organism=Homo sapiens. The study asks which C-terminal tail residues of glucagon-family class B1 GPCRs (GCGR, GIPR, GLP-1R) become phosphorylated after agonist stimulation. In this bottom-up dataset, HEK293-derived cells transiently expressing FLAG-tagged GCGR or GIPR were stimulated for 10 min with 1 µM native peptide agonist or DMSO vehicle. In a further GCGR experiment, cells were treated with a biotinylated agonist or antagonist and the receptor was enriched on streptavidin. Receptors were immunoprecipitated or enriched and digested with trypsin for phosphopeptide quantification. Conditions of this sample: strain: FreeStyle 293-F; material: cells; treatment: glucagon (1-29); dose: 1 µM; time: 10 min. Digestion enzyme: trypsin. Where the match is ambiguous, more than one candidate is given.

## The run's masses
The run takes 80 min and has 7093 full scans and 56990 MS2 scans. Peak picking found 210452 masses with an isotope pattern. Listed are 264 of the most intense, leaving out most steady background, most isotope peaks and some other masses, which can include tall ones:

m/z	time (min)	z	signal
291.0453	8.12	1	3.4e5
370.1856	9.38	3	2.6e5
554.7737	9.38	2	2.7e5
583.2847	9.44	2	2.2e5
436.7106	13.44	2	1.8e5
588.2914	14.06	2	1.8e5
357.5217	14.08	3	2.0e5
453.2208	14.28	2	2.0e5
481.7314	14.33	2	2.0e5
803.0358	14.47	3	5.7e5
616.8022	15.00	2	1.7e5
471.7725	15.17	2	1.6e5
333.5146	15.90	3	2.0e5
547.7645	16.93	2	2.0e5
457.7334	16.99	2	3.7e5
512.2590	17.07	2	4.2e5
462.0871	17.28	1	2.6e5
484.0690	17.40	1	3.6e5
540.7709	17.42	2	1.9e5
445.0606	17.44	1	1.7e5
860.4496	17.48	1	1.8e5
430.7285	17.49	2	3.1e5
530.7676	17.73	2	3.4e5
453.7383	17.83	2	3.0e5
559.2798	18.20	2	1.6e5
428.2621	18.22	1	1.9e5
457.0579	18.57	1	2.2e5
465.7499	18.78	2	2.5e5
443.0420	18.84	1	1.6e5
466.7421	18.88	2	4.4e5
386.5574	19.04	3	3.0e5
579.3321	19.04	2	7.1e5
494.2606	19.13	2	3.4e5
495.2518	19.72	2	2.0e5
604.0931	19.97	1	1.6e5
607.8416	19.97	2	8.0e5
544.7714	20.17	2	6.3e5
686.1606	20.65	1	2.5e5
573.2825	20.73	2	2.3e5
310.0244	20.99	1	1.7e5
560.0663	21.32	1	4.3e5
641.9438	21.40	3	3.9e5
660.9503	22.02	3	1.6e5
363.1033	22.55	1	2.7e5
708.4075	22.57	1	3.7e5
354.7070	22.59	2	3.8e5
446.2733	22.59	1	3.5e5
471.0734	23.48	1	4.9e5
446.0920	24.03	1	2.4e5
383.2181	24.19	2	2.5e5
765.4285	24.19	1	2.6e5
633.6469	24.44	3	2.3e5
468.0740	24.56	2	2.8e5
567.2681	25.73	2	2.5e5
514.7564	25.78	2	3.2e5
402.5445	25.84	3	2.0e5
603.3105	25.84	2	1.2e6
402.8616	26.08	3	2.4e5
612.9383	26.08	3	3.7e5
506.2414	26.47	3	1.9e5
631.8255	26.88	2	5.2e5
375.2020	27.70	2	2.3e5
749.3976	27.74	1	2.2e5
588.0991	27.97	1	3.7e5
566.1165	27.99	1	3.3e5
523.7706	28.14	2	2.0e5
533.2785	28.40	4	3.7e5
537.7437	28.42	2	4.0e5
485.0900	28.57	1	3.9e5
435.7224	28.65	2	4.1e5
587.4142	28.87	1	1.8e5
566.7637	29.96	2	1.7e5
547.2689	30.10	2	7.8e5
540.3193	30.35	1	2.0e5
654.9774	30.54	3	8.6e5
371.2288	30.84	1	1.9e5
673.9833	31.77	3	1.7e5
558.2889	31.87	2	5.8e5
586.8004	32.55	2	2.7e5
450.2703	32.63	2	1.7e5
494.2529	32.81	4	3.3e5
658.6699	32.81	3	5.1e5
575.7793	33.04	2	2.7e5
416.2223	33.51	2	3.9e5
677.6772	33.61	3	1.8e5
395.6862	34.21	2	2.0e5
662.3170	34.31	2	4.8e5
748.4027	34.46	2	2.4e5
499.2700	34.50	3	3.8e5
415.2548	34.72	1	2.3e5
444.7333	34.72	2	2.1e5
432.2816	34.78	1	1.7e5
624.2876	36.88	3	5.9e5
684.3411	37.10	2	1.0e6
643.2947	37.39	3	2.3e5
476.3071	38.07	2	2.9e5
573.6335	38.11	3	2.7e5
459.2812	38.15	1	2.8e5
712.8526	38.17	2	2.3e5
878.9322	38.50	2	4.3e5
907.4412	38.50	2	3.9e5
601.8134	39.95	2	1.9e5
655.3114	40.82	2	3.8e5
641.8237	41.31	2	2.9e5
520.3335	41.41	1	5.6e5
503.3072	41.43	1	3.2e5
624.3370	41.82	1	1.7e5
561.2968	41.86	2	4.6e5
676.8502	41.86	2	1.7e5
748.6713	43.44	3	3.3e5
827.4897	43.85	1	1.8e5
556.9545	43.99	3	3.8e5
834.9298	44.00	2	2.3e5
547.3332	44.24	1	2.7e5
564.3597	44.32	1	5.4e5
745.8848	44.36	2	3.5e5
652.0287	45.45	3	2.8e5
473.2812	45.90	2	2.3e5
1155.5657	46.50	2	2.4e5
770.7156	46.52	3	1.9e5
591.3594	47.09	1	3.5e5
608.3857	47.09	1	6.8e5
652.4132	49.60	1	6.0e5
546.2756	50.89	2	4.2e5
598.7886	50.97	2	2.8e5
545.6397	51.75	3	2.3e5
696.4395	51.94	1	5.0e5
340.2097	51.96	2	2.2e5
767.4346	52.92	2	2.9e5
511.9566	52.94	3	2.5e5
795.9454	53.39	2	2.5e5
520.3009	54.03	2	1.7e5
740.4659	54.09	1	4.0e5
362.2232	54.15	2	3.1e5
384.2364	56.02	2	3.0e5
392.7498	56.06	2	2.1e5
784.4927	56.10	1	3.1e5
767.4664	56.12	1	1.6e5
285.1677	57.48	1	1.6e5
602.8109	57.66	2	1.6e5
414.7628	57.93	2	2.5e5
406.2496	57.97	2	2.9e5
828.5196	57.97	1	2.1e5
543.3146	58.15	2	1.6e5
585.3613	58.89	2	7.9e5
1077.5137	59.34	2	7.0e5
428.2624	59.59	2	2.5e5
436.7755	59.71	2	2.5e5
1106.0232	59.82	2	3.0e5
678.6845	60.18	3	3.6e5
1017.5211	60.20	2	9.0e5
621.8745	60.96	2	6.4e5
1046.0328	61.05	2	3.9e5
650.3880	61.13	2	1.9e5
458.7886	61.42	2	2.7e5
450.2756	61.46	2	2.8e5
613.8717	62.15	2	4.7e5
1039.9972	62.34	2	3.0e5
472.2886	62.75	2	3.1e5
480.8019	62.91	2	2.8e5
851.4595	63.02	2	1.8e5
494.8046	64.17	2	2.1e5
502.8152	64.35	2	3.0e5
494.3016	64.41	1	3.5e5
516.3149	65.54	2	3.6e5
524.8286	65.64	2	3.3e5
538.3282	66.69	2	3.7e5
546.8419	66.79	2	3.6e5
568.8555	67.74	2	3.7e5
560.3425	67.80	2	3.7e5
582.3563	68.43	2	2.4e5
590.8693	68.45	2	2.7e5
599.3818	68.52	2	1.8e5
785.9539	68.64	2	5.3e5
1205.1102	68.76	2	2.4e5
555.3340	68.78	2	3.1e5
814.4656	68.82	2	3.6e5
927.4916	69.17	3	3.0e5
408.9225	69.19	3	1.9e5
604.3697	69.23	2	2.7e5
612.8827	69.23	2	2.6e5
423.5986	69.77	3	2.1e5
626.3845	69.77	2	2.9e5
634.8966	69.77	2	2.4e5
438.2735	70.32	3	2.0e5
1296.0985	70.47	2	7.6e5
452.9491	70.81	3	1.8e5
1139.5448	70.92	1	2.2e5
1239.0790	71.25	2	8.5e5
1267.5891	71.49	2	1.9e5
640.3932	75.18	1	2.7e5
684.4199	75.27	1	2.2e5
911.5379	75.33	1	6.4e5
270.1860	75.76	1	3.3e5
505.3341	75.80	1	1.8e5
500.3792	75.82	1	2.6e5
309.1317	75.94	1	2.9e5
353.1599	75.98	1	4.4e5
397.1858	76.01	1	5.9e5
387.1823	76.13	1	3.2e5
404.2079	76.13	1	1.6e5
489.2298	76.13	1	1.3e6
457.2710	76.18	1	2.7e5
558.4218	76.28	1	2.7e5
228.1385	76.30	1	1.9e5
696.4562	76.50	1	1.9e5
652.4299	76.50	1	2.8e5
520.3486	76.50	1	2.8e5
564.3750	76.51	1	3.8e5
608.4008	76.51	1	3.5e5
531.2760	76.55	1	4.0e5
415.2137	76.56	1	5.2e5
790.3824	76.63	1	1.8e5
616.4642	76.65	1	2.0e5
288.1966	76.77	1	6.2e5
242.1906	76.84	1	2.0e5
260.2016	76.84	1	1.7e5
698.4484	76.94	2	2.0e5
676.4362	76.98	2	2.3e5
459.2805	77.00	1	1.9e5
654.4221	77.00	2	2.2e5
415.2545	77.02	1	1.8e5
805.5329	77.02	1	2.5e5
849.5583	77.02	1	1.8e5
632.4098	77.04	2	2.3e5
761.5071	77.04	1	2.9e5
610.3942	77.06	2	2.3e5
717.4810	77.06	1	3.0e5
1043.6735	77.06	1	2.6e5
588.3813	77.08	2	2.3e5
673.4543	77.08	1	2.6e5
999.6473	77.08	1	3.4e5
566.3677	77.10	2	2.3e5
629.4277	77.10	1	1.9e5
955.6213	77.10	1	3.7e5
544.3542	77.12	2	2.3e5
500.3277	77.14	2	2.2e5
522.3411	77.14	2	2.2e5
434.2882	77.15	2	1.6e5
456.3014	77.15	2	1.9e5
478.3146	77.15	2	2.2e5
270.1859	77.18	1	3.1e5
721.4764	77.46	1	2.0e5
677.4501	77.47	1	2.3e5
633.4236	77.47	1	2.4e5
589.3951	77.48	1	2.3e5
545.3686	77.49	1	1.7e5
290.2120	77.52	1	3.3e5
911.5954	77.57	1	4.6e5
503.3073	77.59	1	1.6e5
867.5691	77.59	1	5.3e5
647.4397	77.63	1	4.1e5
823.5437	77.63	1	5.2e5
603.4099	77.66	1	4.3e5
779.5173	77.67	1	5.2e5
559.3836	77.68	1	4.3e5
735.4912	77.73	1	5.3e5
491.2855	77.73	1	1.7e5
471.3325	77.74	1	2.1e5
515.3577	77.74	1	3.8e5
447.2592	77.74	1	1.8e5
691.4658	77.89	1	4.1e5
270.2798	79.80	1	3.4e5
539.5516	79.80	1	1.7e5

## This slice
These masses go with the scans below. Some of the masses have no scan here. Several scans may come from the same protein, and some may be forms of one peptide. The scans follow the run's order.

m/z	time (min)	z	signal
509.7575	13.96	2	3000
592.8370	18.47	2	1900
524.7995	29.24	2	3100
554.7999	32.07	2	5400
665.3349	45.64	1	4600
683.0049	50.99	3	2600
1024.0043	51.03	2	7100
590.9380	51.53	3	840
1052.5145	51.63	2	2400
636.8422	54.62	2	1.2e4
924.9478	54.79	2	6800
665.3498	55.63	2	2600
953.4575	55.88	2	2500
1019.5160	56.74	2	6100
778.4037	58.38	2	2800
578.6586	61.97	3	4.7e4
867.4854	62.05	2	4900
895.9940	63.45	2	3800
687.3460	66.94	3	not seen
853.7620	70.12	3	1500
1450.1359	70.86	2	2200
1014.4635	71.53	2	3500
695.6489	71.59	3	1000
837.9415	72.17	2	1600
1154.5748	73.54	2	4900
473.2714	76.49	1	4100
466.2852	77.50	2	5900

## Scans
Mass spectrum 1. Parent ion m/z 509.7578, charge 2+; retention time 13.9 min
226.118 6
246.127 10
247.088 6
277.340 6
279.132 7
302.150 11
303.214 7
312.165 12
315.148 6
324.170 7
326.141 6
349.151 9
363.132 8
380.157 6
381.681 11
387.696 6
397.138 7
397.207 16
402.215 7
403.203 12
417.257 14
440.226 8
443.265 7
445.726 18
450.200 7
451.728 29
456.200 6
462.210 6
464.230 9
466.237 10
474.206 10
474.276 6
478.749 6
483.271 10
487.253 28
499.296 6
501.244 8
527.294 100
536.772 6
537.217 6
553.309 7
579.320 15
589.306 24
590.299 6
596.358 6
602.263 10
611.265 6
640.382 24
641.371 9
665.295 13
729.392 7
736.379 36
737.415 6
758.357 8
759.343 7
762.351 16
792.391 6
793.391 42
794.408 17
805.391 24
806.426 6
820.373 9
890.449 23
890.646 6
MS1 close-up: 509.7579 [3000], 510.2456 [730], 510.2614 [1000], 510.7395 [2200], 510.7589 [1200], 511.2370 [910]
Possible peptides: none found

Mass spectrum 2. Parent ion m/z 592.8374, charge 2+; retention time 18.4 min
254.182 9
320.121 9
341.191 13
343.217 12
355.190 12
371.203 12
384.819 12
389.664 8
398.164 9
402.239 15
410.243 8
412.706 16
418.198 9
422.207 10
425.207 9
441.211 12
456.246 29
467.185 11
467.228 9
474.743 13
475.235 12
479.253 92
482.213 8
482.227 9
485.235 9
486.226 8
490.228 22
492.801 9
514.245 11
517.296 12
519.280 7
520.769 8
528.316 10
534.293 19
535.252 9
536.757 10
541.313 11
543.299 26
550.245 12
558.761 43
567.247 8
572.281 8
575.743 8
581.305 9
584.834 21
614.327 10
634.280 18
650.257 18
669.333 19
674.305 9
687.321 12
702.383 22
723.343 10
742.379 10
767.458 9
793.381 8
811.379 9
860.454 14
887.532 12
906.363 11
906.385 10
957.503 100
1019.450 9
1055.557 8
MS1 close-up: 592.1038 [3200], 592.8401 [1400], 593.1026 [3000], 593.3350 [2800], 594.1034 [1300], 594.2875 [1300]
Possible peptides:
1. EAVGQLK[+57.0215]PTGK - 40%
Ion assignments: y4+ = 402.239, y9++ = 492.801, y10++ = 528.316, b5+ = 485.235, b5-H2O+ = 467.228, b6-NH3+ = 581.305

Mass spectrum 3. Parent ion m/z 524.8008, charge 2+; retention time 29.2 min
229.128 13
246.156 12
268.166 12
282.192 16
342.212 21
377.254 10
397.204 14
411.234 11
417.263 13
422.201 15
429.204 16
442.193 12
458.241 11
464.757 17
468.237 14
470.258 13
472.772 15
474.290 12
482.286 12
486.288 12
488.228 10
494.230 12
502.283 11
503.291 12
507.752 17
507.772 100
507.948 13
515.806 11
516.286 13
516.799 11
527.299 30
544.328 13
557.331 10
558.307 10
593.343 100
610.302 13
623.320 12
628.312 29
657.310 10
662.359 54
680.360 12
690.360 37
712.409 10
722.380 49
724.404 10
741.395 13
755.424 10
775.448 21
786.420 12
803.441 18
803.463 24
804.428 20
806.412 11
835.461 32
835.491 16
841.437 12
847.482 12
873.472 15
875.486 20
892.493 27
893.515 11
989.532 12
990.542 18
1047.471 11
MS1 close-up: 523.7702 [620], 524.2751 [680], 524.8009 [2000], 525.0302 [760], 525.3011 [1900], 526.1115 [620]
Possible peptides:
1. [+57.0215]-RLEAYLAR - 65%
Ion assignments: y2+ = 246.156, y5+ = 593.343, y6+ = 722.380, y7+ = 835.461, b4+ = 527.299, b5+ = 690.360, b6+ = 803.441, y2-NH3+ = 229.128, y3-NH3+ = 342.212, b6-NH3+ = 786.420, a5+ = 662.359, a6+ = 775.448, prec-NH3++ = 516.286

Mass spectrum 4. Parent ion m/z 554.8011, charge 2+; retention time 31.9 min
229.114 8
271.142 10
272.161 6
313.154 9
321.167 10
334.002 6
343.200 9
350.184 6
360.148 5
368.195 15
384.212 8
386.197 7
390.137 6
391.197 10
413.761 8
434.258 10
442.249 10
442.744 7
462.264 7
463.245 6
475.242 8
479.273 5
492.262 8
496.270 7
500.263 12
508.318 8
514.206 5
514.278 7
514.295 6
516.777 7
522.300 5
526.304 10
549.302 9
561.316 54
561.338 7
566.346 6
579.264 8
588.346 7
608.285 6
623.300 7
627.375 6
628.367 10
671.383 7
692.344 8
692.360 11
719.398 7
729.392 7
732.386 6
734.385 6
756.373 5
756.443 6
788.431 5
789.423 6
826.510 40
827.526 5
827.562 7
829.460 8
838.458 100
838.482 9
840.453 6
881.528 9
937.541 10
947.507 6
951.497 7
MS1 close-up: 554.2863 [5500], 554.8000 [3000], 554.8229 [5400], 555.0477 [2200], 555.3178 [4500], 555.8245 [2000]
Possible peptides:
1. [+57.0215]-NVPNLHVMK - 80%
Ion assignments: y4+ = 514.278, y5+ = 627.375, y7+ = 838.458, y8+ = 937.541, b2+ = 271.142, b3+ = 368.195, b6+ = 732.386, y4-H2O+ = 496.270, b3-H2O+ = 350.184, int PNLHV = 561.316, int PNLHVM = 692.360

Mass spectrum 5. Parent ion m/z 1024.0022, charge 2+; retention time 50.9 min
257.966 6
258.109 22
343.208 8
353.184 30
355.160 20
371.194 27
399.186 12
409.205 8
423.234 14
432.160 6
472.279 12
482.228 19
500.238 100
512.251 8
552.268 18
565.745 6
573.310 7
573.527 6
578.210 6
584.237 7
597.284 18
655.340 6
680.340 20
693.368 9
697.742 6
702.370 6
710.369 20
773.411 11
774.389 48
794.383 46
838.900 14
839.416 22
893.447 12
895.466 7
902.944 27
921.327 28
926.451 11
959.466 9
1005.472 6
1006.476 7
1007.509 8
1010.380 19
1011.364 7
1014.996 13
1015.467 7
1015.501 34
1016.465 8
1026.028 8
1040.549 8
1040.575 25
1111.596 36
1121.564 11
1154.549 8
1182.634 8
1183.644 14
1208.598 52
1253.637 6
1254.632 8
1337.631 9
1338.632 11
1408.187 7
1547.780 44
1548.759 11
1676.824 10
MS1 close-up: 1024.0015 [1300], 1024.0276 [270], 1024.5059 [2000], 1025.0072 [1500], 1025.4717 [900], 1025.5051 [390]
Possible peptides:
1. EIQEPLESVEVNQETFR - 99%
Ion assignments: y3+ = 423.234, y4+ = 552.268, y5+ = 680.340, y6+ = 794.383, y7+ = 893.447, y9+ = 1121.564, y10+ = 1208.598, y11+ = 1337.631, y13+ = 1547.780, y13++ = 774.389, y14+ = 1676.824, y14++ = 838.900, y15++ = 902.944, y16++ = 959.466, b3+ = 371.194, b4+ = 500.238, b5+ = 597.284, b6+ = 710.369, b7+ = 839.416, b8+ = 926.451, b10+ = 1154.549, b11+ = 1253.637, y8-NH3+ = 1005.472, b3-H2O+ = 353.184, b4-H2O+ = 482.228, b9-H2O+ = 1007.509, prec-H2O++ = 1014.996, prec-NH3++ = 1015.501, int QE = 258.109, int QEP = 355.160, y8-NH3+ iso1 = 1006.476, b11+ iso1 = 1254.632, y11+ iso1 = 1338.632

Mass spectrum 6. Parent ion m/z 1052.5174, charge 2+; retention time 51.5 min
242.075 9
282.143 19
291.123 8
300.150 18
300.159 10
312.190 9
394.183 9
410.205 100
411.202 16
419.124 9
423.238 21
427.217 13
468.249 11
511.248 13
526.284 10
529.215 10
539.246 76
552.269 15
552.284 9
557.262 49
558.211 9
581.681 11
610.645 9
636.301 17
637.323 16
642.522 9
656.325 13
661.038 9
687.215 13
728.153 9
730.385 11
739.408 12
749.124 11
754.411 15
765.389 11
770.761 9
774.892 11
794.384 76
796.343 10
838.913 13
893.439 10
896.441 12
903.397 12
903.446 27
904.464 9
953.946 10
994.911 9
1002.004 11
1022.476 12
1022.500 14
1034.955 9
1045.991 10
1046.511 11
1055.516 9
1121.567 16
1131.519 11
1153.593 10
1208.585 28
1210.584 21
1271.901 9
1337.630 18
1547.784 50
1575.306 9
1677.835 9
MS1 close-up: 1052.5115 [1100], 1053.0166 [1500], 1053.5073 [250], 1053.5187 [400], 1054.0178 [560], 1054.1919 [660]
Relative to scan 5, the neutral mass is about 57.03 Da heavier. Shared peaks include that scan's y3+, y6+, y7+, y9+, y10+, y11+, y13+ and y14++. Shifted by that mass: that scan's b4+ to 557.262, b7+ to 896.441.
Possible peptides:
1. [+57.0215]-EIQEPLESVEVNQETFR - 55%
2. E[+57.0215]IQEPLESVEVNQETFR - 10%
Ion assignments for the leading candidate: y3+ = 423.238, y4+ = 552.284, y6+ = 794.384, y7+ = 893.439, y8+ = 1022.500, y9+ = 1121.567, y10+ = 1208.585, y11+ = 1337.630, y13+ = 1547.784, y14++ = 838.913, b2+ = 300.159, b4+ = 557.262, b7+ = 896.441, y13-H2O++ = 765.389, b2-H2O+ = 282.143, b3-H2O+ = 410.205, b4-H2O+ = 539.246, b5-H2O+ = 636.301, int IQEP = 468.249

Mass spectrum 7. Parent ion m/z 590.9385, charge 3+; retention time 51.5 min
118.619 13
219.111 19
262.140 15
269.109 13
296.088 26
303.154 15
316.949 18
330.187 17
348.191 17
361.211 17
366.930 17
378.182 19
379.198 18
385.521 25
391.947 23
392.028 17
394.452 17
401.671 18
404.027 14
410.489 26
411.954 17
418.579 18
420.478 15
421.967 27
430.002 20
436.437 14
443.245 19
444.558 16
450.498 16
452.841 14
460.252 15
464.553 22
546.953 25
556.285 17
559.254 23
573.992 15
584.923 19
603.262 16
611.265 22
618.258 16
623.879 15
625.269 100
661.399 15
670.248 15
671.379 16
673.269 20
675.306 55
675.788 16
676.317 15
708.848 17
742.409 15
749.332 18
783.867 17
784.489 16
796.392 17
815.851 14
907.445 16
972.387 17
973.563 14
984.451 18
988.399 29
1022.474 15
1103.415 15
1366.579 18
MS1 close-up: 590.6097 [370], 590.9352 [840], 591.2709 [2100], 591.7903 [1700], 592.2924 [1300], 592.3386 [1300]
Possible peptides: unidentified

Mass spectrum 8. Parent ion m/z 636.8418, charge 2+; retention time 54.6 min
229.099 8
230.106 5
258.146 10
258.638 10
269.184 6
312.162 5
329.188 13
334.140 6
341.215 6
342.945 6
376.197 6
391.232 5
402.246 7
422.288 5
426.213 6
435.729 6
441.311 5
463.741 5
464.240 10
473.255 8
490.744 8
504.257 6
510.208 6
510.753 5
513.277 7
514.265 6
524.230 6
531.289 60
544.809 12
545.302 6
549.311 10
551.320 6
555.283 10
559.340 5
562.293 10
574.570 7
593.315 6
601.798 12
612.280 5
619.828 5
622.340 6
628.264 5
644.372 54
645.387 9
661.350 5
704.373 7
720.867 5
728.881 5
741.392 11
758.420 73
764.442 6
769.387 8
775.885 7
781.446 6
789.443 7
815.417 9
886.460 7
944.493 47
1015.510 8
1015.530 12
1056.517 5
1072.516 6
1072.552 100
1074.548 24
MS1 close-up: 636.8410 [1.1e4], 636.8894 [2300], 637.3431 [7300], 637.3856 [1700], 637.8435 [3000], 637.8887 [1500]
Possible peptides:
1. SLGAWNLENLR - 99%
Ion assignments: y3+ = 402.246, y4+ = 531.289, y5+ = 644.372, y6+ = 758.420, y7+ = 944.493, y8+ = 1015.530, y9+ = 1072.552, y10++ = 593.315, b3+ = 258.146, y4-H2O+ = 513.277, y4-NH3+ = 514.265, y6-NH3+ = 741.392, y7-H2O++ = 463.741, y7-NH3++ = 464.240, b6-NH3+ = 612.280

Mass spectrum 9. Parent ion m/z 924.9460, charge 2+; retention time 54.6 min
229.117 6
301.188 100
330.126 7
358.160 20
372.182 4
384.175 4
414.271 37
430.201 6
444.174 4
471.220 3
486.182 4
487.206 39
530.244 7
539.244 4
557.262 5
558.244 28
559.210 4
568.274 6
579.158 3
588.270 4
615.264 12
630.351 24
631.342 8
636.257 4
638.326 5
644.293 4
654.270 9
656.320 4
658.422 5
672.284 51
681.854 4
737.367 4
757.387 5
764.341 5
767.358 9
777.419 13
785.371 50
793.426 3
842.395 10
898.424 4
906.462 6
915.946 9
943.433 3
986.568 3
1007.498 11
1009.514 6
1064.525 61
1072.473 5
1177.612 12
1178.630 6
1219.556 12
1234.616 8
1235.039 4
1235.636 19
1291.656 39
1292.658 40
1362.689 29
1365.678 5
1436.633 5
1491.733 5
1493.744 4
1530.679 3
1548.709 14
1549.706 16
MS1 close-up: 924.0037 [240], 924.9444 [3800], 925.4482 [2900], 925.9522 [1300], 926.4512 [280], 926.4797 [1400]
Possible peptides:
1. DLEEAGGLGTEFSELPGK - 99%
Ion assignments: y3+ = 301.188, y4+ = 414.271, y6+ = 630.351, y7+ = 777.419, y8+ = 906.462, y9+ = 1007.498, y10+ = 1064.525, y11+ = 1177.612, y12+ = 1234.616, y13+ = 1291.656, y14+ = 1362.689, y14++ = 681.854, y15+ = 1491.733, b2+ = 229.117, b3+ = 358.160, b4+ = 487.206, b5+ = 558.244, b6+ = 615.264, b7+ = 672.284, b8+ = 785.371, b9+ = 842.395, b10+ = 943.433, b11+ = 1072.473, b12+ = 1219.556, b15+ = 1548.709, y15-H2O++ = 737.367, b7-H2O+ = 654.270, b8-H2O+ = 767.358, b15-H2O+ = 1530.679, a5+ = 530.244, a7+ = 644.293, prec-H2O++ = 915.946, y13+ iso1 = 1292.658, b15+ iso1 = 1549.706

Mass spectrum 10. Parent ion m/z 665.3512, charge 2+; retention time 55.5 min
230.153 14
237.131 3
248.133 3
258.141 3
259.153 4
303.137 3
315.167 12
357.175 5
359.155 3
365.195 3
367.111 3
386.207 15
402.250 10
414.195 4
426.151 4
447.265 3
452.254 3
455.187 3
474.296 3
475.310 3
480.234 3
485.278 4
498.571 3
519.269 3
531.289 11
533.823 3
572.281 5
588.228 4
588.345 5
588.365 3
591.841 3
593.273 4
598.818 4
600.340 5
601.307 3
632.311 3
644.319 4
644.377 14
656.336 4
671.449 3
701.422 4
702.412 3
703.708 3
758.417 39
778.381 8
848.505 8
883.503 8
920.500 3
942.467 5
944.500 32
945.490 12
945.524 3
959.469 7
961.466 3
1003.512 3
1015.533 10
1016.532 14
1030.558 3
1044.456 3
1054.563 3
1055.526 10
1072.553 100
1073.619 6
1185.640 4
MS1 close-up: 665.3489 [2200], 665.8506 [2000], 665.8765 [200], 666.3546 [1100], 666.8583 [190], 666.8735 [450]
Compared with scan 8, the neutral mass is about 57.02 Da heavier. Shared peaks include scan 8's y3+, y4+, y5+, y6+, y7+, y8+ and y9+. Moved by the same mass: scan 8's b3+ to 315.167.
Possible peptides:
1. [+57.0215]-SLGAWNLENLR - 85%
Ion assignments: y3+ = 402.250, y4+ = 531.289, y5+ = 644.377, y6+ = 758.417, y7+ = 944.500, y8+ = 1015.533, y9+ = 1072.553, y10+ = 1185.640, b2+ = 258.141, b3+ = 315.167, b4+ = 386.207, b5+ = 572.281, y9-H2O+ = 1054.563, y9-NH3+ = 1055.526, a2+ = 230.153, prec-H2O++ = 656.336, int NLE = 357.175

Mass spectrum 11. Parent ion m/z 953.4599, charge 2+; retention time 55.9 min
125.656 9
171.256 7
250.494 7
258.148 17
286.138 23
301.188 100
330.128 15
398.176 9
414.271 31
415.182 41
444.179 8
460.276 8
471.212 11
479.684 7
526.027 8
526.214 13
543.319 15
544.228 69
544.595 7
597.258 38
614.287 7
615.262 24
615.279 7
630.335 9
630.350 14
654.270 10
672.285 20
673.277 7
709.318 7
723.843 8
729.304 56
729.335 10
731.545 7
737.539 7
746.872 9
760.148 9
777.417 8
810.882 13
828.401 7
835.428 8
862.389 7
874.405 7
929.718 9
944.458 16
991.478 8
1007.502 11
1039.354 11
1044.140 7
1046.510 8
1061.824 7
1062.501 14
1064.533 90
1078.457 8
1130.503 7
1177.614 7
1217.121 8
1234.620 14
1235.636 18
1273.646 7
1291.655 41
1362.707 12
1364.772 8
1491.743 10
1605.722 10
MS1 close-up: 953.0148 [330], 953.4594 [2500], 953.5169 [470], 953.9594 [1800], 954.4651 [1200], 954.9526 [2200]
Against scan 9, this peptide measures about 57.03 Da heavier. The peaks in common include scan 9's y7+, y9+, y10+, y11+, y12+, y13+, y14+ and y15+. Moved by the same mass: that scan's b2+ to 286.138, b3+ to 415.182, b4+ to 544.228, b5+ to 615.262, b6+ to 672.285.
Possible peptides:
1. [+57.0215]-DLEEAGGLGTEFSELPGK - 70%
Ion assignments: y3+ = 301.188, y4+ = 414.271, y5+ = 543.319, y6+ = 630.350, y7+ = 777.417, y9+ = 1007.502, y10+ = 1064.533, y11+ = 1177.614, y12+ = 1234.620, y13+ = 1291.655, y14+ = 1362.707, y15+ = 1491.743, y16++ = 810.882, b2+ = 286.138, b3+ = 415.182, b4+ = 544.228, b5+ = 615.262, b6+ = 672.285, b7+ = 729.304, b15+ = 1605.722, y10-H2O+ = 1046.510, y13-H2O+ = 1273.646, b4-H2O+ = 526.214, b5-H2O+ = 597.258, b6-H2O+ = 654.270, a2+ = 258.148, prec-H2O++ = 944.458, int EEA = 330.128

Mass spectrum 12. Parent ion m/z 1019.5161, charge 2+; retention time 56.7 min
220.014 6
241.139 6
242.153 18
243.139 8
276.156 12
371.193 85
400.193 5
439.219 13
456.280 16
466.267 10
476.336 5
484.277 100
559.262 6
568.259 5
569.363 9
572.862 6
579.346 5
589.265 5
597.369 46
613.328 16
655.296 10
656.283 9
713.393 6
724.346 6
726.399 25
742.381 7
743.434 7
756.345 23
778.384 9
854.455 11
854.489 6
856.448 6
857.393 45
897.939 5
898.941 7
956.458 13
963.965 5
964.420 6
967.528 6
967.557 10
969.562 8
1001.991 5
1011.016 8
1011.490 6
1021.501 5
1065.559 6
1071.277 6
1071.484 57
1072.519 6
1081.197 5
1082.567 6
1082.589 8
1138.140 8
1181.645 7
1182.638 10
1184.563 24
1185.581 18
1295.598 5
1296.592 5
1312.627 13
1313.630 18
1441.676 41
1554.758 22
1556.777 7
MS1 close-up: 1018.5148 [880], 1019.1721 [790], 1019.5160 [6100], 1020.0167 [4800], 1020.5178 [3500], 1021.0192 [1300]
Possible peptides:
1. IQEIIEQLDVTTSEYEK - 99%
Ion assignments: y2+ = 276.156, y3+ = 439.219, y4+ = 568.259, y5+ = 655.296, y6+ = 756.345, y7+ = 857.393, y8+ = 956.458, y9+ = 1071.484, y10+ = 1184.563, y11+ = 1312.627, y12+ = 1441.676, y13+ = 1554.758, y15++ = 898.941, b2+ = 242.153, b3+ = 371.193, b4+ = 484.277, b5+ = 597.369, b6+ = 726.399, b7+ = 854.455, b8+ = 967.557, b9+ = 1082.567, b10+ = 1181.645, y11-NH3+ = 1295.598, b4-H2O+ = 466.267, b5-H2O+ = 579.346, b9-NH3+ = 1065.559, a4+ = 456.280, a5+ = 569.363, prec-NH3++ = 1011.016, y11-NH3+ iso1 = 1296.592, y11+ iso1 = 1313.630

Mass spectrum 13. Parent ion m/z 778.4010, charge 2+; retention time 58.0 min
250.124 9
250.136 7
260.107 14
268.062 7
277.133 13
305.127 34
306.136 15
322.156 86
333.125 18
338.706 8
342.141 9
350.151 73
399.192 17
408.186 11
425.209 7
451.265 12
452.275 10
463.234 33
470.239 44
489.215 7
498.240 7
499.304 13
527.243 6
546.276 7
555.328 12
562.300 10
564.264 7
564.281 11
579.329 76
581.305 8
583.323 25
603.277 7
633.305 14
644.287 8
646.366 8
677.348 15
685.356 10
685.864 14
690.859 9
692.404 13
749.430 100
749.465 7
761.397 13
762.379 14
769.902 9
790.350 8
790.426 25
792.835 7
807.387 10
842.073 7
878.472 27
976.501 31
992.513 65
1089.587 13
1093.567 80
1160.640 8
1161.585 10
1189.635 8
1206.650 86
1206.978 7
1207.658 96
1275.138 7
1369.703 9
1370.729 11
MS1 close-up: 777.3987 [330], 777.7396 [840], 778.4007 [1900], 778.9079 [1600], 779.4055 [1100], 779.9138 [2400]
Possible peptides:
1. WYLTNEGIQYLR - 99%
Ion assignments: y3+ = 451.265, y4+ = 579.329, y5+ = 692.404, y6+ = 749.430, y7+ = 878.472, y8+ = 992.513, y9+ = 1093.567, y10+ = 1206.650, y11+ = 1369.703, y11++ = 685.356, b2+ = 350.151, b3+ = 463.234, b4+ = 564.281, y4-NH3+ = 562.300, y10-NH3+ = 1189.635, b4-H2O+ = 546.276, b6-NH3+ = 790.350, a2+ = 322.156, y11++ iso1 = 685.864, y10+ iso1 = 1207.658

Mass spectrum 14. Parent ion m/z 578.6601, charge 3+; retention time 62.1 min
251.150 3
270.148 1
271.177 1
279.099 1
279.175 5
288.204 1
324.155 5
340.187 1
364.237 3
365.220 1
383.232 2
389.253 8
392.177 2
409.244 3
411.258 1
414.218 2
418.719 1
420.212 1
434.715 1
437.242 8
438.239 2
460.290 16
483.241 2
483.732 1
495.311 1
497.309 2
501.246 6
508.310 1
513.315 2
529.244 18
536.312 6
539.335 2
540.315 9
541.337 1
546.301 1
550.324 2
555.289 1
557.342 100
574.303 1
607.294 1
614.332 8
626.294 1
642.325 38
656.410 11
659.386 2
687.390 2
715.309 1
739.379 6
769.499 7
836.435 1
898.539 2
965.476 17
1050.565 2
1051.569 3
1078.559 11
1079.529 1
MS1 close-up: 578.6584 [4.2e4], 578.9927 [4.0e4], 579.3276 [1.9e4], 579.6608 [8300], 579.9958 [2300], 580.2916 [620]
Possible peptides:
1. DYLHLPPEIVPATLR - 99%
Ion assignments: y2+ = 288.204, y3+ = 389.253, y4+ = 460.290, y5+ = 557.342, y5++ = 279.175, y6+ = 656.410, y7+ = 769.499, y8+ = 898.539, b2+ = 279.099, b4+ = 529.244, b5+ = 642.325, b6+ = 739.379, b7+ = 836.435, b7++ = 418.719, b8+ = 965.476, b8++ = 483.241, b9+ = 1078.559, y2-NH3+ = 271.177, y5-H2O+ = 539.335, y5-NH3+ = 540.315, a4+ = 501.246, a5+ = 614.332, a9+ = 1050.565, int LH = 251.150, int PAT = 270.148, int PPE = 324.155, int PEI = 340.187, int LHL = 364.237, int PATL = 383.232, int YLH = 414.218, int LPPE = 437.242, int PPEIV = 536.312

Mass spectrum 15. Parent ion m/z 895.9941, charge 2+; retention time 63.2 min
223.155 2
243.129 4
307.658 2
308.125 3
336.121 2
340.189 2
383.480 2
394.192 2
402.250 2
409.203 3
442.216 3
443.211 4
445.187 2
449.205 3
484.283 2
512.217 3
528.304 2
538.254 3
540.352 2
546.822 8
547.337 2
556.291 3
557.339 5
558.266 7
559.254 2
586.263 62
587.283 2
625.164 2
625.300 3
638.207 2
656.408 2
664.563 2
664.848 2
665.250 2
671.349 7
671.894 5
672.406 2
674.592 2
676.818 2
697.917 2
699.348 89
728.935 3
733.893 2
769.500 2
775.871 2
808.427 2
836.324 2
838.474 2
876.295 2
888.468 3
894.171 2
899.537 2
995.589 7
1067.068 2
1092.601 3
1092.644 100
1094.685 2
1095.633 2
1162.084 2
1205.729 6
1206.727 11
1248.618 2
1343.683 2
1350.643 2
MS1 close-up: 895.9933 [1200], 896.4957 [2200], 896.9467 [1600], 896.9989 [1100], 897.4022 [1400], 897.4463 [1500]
Possible peptides:
1. [+57.0215]-DYLHLPPEIVPATLR - 50%
2. D[+57.0215]YLHLPPEIVPATLR - 5%
Ion assignments for the leading candidate: y5+ = 557.339, y6+ = 656.408, y7+ = 769.500, y9+ = 995.589, y10+ = 1092.644, y10++ = 546.822, y11+ = 1205.729, y12++ = 671.894, b2+ = 336.121, b3+ = 449.205, b4+ = 586.263, b5+ = 699.348, a2+ = 308.125, a4+ = 558.266, a5+ = 671.349, int PEI = 340.189

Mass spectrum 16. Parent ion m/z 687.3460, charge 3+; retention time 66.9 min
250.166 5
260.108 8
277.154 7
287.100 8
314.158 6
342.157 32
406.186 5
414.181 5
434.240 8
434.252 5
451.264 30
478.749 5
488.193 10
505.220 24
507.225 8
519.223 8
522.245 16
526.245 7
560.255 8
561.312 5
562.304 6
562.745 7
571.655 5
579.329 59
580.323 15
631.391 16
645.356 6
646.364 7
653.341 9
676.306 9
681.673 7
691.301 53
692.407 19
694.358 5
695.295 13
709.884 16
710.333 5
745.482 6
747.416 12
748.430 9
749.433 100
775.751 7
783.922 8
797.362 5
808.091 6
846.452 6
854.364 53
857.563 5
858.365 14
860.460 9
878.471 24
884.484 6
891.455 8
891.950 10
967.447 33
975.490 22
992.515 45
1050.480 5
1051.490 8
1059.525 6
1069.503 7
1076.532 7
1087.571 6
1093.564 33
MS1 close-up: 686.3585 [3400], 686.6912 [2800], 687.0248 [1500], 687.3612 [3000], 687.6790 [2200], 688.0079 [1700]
Possible peptides:
1. [+57.0215]-HFYWYLTNEGIQYLR - 30%
2. H[+57.0215]FYWYLTNEGIQYLR - 10%
Ion assignments for the leading candidate: y3+ = 451.264, y4+ = 579.329, y5+ = 692.407, y6+ = 749.433, y7+ = 878.471, y8+ = 992.515, y9+ = 1093.564, b2+ = 342.157, b3+ = 505.220, b4+ = 691.301, b5+ = 854.364, b6+ = 967.447, y3-NH3+ = 434.240, y4-H2O+ = 561.312, y4-NH3+ = 562.304, y7-H2O+ = 860.460, y8-NH3+ = 975.490, y9-NH3+ = 1076.532, b7-H2O+ = 1050.480, a2+ = 314.158, prec-NH3+++ = 681.673, int YL = 277.154

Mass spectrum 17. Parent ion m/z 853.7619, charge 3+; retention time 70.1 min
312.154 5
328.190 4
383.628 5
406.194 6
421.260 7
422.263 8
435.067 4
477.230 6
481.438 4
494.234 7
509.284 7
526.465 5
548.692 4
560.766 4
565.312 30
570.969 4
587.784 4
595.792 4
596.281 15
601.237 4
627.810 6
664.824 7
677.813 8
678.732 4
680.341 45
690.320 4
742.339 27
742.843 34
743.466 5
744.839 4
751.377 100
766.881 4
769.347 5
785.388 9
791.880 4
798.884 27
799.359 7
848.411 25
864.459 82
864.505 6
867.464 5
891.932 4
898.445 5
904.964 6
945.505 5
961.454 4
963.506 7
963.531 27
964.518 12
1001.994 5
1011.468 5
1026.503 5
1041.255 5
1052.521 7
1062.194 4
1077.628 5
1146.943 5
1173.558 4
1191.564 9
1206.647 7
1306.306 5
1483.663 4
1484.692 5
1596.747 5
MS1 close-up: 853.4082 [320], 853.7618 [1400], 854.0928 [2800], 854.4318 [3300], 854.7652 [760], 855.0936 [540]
Possible peptides:
1. YGLFQHIC[+57.0215]TAYELVLADGSFVR - 99%
Ion assignments: y3+ = 421.260, y5+ = 565.312, y6+ = 680.341, y7+ = 751.377, y8+ = 864.459, y9+ = 963.531, b9++ = 560.766, b10+ = 1191.564, b10++ = 596.281, b11++ = 677.813, b12+ = 1483.663, b12++ = 742.339, b13+ = 1596.747, b13++ = 798.884, b14++ = 848.411, b15++ = 904.964, b18++ = 1026.503, y9-H2O+ = 945.505, y16-H2O++ = 898.445, b10-H2O+ = 1173.558, b12++ iso1 = 742.843

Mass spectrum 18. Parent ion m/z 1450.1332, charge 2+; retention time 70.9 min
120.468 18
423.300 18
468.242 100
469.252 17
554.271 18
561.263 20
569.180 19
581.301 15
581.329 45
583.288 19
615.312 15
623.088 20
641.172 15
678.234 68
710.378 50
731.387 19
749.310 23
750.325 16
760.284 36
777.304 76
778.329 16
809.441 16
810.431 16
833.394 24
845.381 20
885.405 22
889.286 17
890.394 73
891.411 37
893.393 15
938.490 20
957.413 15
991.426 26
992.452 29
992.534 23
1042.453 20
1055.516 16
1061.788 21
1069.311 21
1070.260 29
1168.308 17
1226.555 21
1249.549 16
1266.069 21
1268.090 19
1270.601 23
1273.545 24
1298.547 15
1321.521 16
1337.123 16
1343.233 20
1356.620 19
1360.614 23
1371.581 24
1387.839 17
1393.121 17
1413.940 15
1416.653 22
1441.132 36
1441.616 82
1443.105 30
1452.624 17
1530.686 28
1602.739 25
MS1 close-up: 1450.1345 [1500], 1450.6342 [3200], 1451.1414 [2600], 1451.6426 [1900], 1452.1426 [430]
Possible peptides:
1. [+57.0215]-FDENDVITC[+57.0215]FANFESDEVELSYAK - 70%
Ion assignments: y4+ = 468.242, y5+ = 581.329, y6+ = 710.378, y7+ = 809.441, y8+ = 938.490, y12+ = 1416.653, y13+ = 1530.686, b5+ = 678.234, b6+ = 777.304, b7+ = 890.394, b8+ = 991.426, b10+ = 1298.547, b6-NH3+ = 760.284, a6+ = 749.310, prec-H2O++ = 1441.132, prec-NH3++ = 1441.616

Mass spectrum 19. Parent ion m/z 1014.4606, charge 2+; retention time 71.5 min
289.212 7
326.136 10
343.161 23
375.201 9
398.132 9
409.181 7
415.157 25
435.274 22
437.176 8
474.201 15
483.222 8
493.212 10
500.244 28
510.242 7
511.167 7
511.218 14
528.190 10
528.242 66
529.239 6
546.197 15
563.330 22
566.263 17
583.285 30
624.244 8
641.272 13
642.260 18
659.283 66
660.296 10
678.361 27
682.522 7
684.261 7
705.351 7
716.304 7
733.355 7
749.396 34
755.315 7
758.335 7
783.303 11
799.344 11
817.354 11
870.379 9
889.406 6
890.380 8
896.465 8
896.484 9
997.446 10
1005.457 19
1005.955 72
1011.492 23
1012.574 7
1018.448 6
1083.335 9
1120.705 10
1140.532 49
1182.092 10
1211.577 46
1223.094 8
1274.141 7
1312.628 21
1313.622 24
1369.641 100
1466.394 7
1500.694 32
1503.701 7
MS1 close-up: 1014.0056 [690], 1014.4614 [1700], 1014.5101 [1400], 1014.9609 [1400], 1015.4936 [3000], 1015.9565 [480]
Possible peptides:
1. GQNDLMGTAEDFADQFLR - 99%
Ion assignments: y3+ = 435.274, y4+ = 563.330, y5+ = 678.361, y6+ = 749.396, y7+ = 896.465, y8+ = 1011.492, y9+ = 1140.532, y10+ = 1211.577, y11+ = 1312.628, y12+ = 1369.641, y13+ = 1500.694, b4+ = 415.157, b5+ = 528.242, b6+ = 659.283, b7+ = 716.304, b8+ = 817.354, b4-NH3+ = 398.132, b5-NH3+ = 511.218, b6-H2O+ = 641.272, b6-NH3+ = 642.260, b8-H2O+ = 799.344, b9-H2O+ = 870.379, a5+ = 500.244, prec-H2O++ = 1005.457, prec-NH3++ = 1005.955, int NDL = 343.161, int NDLM = 474.201, y11+ iso1 = 1313.622

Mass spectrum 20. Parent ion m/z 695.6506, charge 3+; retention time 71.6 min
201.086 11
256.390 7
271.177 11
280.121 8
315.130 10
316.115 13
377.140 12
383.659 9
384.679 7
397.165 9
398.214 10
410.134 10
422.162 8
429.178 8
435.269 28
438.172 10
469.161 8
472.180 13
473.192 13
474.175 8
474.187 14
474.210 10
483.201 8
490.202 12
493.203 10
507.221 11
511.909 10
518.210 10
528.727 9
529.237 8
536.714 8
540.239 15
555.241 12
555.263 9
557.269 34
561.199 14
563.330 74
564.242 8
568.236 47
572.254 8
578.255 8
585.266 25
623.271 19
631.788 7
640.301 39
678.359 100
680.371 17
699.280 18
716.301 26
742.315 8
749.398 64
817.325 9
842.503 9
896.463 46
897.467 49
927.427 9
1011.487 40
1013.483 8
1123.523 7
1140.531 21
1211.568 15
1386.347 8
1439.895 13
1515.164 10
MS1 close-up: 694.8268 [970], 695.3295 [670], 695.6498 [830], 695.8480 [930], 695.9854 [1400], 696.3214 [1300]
Against scan 19, the neutral mass is about 57.02 Da heavier. Recurring here: scan 19's y3+, y4+, y5+, y6+, y7+, y8+, y9+ and y10+. Shifted by that mass: scan 19's b4+ to 472.180, b5+ to 585.266, b6+ to 716.301.
Possible peptides:
1. [+57.0215]-GQNDLMGTAEDFADQFLR - 60%
2. GQND[+57.0215]LMGTAEDFADQFLR - 5%
Ion assignments for the leading candidate: y3+ = 435.269, y4+ = 563.330, y5+ = 678.359, y6+ = 749.398, y7+ = 896.463, y8+ = 1011.487, y9+ = 1140.531, y10+ = 1211.568, b4+ = 472.180, b5+ = 585.266, b6+ = 716.301, y2-NH3+ = 271.177, b5-NH3+ = 568.236, b6-NH3+ = 699.280, a5+ = 557.269, int AE = 201.086, int ADQ = 315.130, int AED = 316.115, y7+ iso1 = 897.467

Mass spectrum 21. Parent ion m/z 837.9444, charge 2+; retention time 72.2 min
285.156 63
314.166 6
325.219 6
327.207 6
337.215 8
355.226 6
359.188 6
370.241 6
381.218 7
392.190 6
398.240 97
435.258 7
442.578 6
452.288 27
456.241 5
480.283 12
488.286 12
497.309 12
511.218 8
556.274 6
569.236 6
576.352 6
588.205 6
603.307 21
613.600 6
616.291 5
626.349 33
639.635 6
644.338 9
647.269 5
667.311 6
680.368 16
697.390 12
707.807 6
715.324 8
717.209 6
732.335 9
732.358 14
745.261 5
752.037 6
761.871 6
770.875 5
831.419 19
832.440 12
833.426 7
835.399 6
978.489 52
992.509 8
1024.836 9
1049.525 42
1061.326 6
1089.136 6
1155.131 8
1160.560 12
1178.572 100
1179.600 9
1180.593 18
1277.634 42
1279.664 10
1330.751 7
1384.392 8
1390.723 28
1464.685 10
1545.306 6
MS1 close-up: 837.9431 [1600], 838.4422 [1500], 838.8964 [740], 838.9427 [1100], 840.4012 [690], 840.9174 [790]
Possible peptides:
1. [+57.0215]-LNLVEAFVEDAELR - 70%
Ion assignments: y4+ = 488.286, y5+ = 603.307, y6+ = 732.358, y7+ = 831.419, y8+ = 978.489, y9+ = 1049.525, y10+ = 1178.572, y11+ = 1277.634, y12+ = 1390.723, b2+ = 285.156, b3+ = 398.240, b4+ = 497.309, b5+ = 626.349, b6+ = 697.390, y6-NH3+ = 715.324, y10-H2O+ = 1160.560, b3-NH3+ = 381.218, b4-NH3+ = 480.283, b6-NH3+ = 680.368, a3+ = 370.241

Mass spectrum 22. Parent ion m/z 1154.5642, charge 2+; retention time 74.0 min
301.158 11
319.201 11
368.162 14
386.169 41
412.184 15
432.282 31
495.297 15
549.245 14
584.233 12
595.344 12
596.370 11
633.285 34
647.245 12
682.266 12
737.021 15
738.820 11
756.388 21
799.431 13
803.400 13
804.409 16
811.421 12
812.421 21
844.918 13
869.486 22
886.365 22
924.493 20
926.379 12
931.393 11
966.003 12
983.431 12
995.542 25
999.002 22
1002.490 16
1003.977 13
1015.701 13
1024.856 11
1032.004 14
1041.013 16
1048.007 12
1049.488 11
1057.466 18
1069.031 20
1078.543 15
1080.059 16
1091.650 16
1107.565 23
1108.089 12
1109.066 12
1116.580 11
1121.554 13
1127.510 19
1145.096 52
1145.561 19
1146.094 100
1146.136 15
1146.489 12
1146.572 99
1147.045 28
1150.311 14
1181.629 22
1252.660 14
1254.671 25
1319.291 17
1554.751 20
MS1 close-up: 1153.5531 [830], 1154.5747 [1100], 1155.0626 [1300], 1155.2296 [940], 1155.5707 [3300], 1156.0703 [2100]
Possible peptides:
1. [+57.0215]-GTSTYDGFGLAWAISEYIATK - 75%
Ion assignments: y3+ = 319.201, y4+ = 432.282, y5+ = 595.344, y7+ = 811.421, y8+ = 924.493, y9+ = 995.542, y10+ = 1181.629, y11+ = 1252.660, b6+ = 682.266, b8+ = 886.365, b11+ = 1127.510, b4-H2O+ = 386.169, prec-H2O++ = 1145.561

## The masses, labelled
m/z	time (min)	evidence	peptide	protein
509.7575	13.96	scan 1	unlabelled	-
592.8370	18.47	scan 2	EAVGQLK[+57.0215]PTGK (only a guess)	NES, if the peptide is right
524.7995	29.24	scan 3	[+57.0215]-RLEAYLAR (uncertain)	NES, if the peptide is right
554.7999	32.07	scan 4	[+57.0215]-NVPNLHVMK (uncertain)	RPS10 (or a close relative), if the peptide is right
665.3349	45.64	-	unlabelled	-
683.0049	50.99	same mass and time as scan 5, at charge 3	EIQEPLESVEVNQETFR	NES
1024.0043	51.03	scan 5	EIQEPLESVEVNQETFR	NES
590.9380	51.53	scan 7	unlabelled	-
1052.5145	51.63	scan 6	[+57.0215]-EIQEPLESVEVNQETFR (uncertain)	NES, if the peptide is right
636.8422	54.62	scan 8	SLGAWNLENLR	NES
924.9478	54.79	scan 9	DLEEAGGLGTEFSELPGK	NES
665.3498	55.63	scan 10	[+57.0215]-SLGAWNLENLR	NES
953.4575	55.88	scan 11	[+57.0215]-DLEEAGGLGTEFSELPGK (uncertain)	NES, if the peptide is right
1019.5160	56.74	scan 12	IQEIIEQLDVTTSEYEK	HSPD1
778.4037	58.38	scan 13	WYLTNEGIQYLR	RPS10
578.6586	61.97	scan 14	DYLHLPPEIVPATLR	RPS10
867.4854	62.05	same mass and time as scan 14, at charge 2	DYLHLPPEIVPATLR	RPS10
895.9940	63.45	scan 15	[+57.0215]-DYLHLPPEIVPATLR (only a guess)	RPS10, if the peptide is right
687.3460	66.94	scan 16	[+57.0215]-HFYWYLTNEGIQYLR (only a guess)	RPS10, if the peptide is right
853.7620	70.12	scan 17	YGLFQHIC[+57.0215]TAYELVLADGSFVR	DHCR24
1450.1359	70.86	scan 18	[+57.0215]-FDENDVITC[+57.0215]FANFESDEVELSYAK (uncertain)	HNRNPU, if the peptide is right
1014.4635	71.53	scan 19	GQNDLMGTAEDFADQFLR	SURF4
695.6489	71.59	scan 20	[+57.0215]-GQNDLMGTAEDFADQFLR (uncertain)	SURF4, if the peptide is right
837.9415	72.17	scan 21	[+57.0215]-LNLVEAFVEDAELR (uncertain)	MSH2, if the peptide is right
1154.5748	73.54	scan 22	[+57.0215]-GTSTYDGFGLAWAISEYIATK (uncertain)	MSH2, if the peptide is right
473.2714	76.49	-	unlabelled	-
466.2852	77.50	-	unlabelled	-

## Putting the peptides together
- Scans 5, 8, 9 and 10: 3 peptides of Nestin (NES, P48681). These scans cover residues 866-882, 894-904 and 1143-1160 of its 1621 residues. Scans 2, 3, 6 and 11 may belong here too.
- Scans 13 and 14: 2 peptides of Small ribosomal subunit protein eS10 (RPS10, P46783). These scans cover residues 69-95 of its 165 residues. Scans 4, 15 and 16 may belong here too.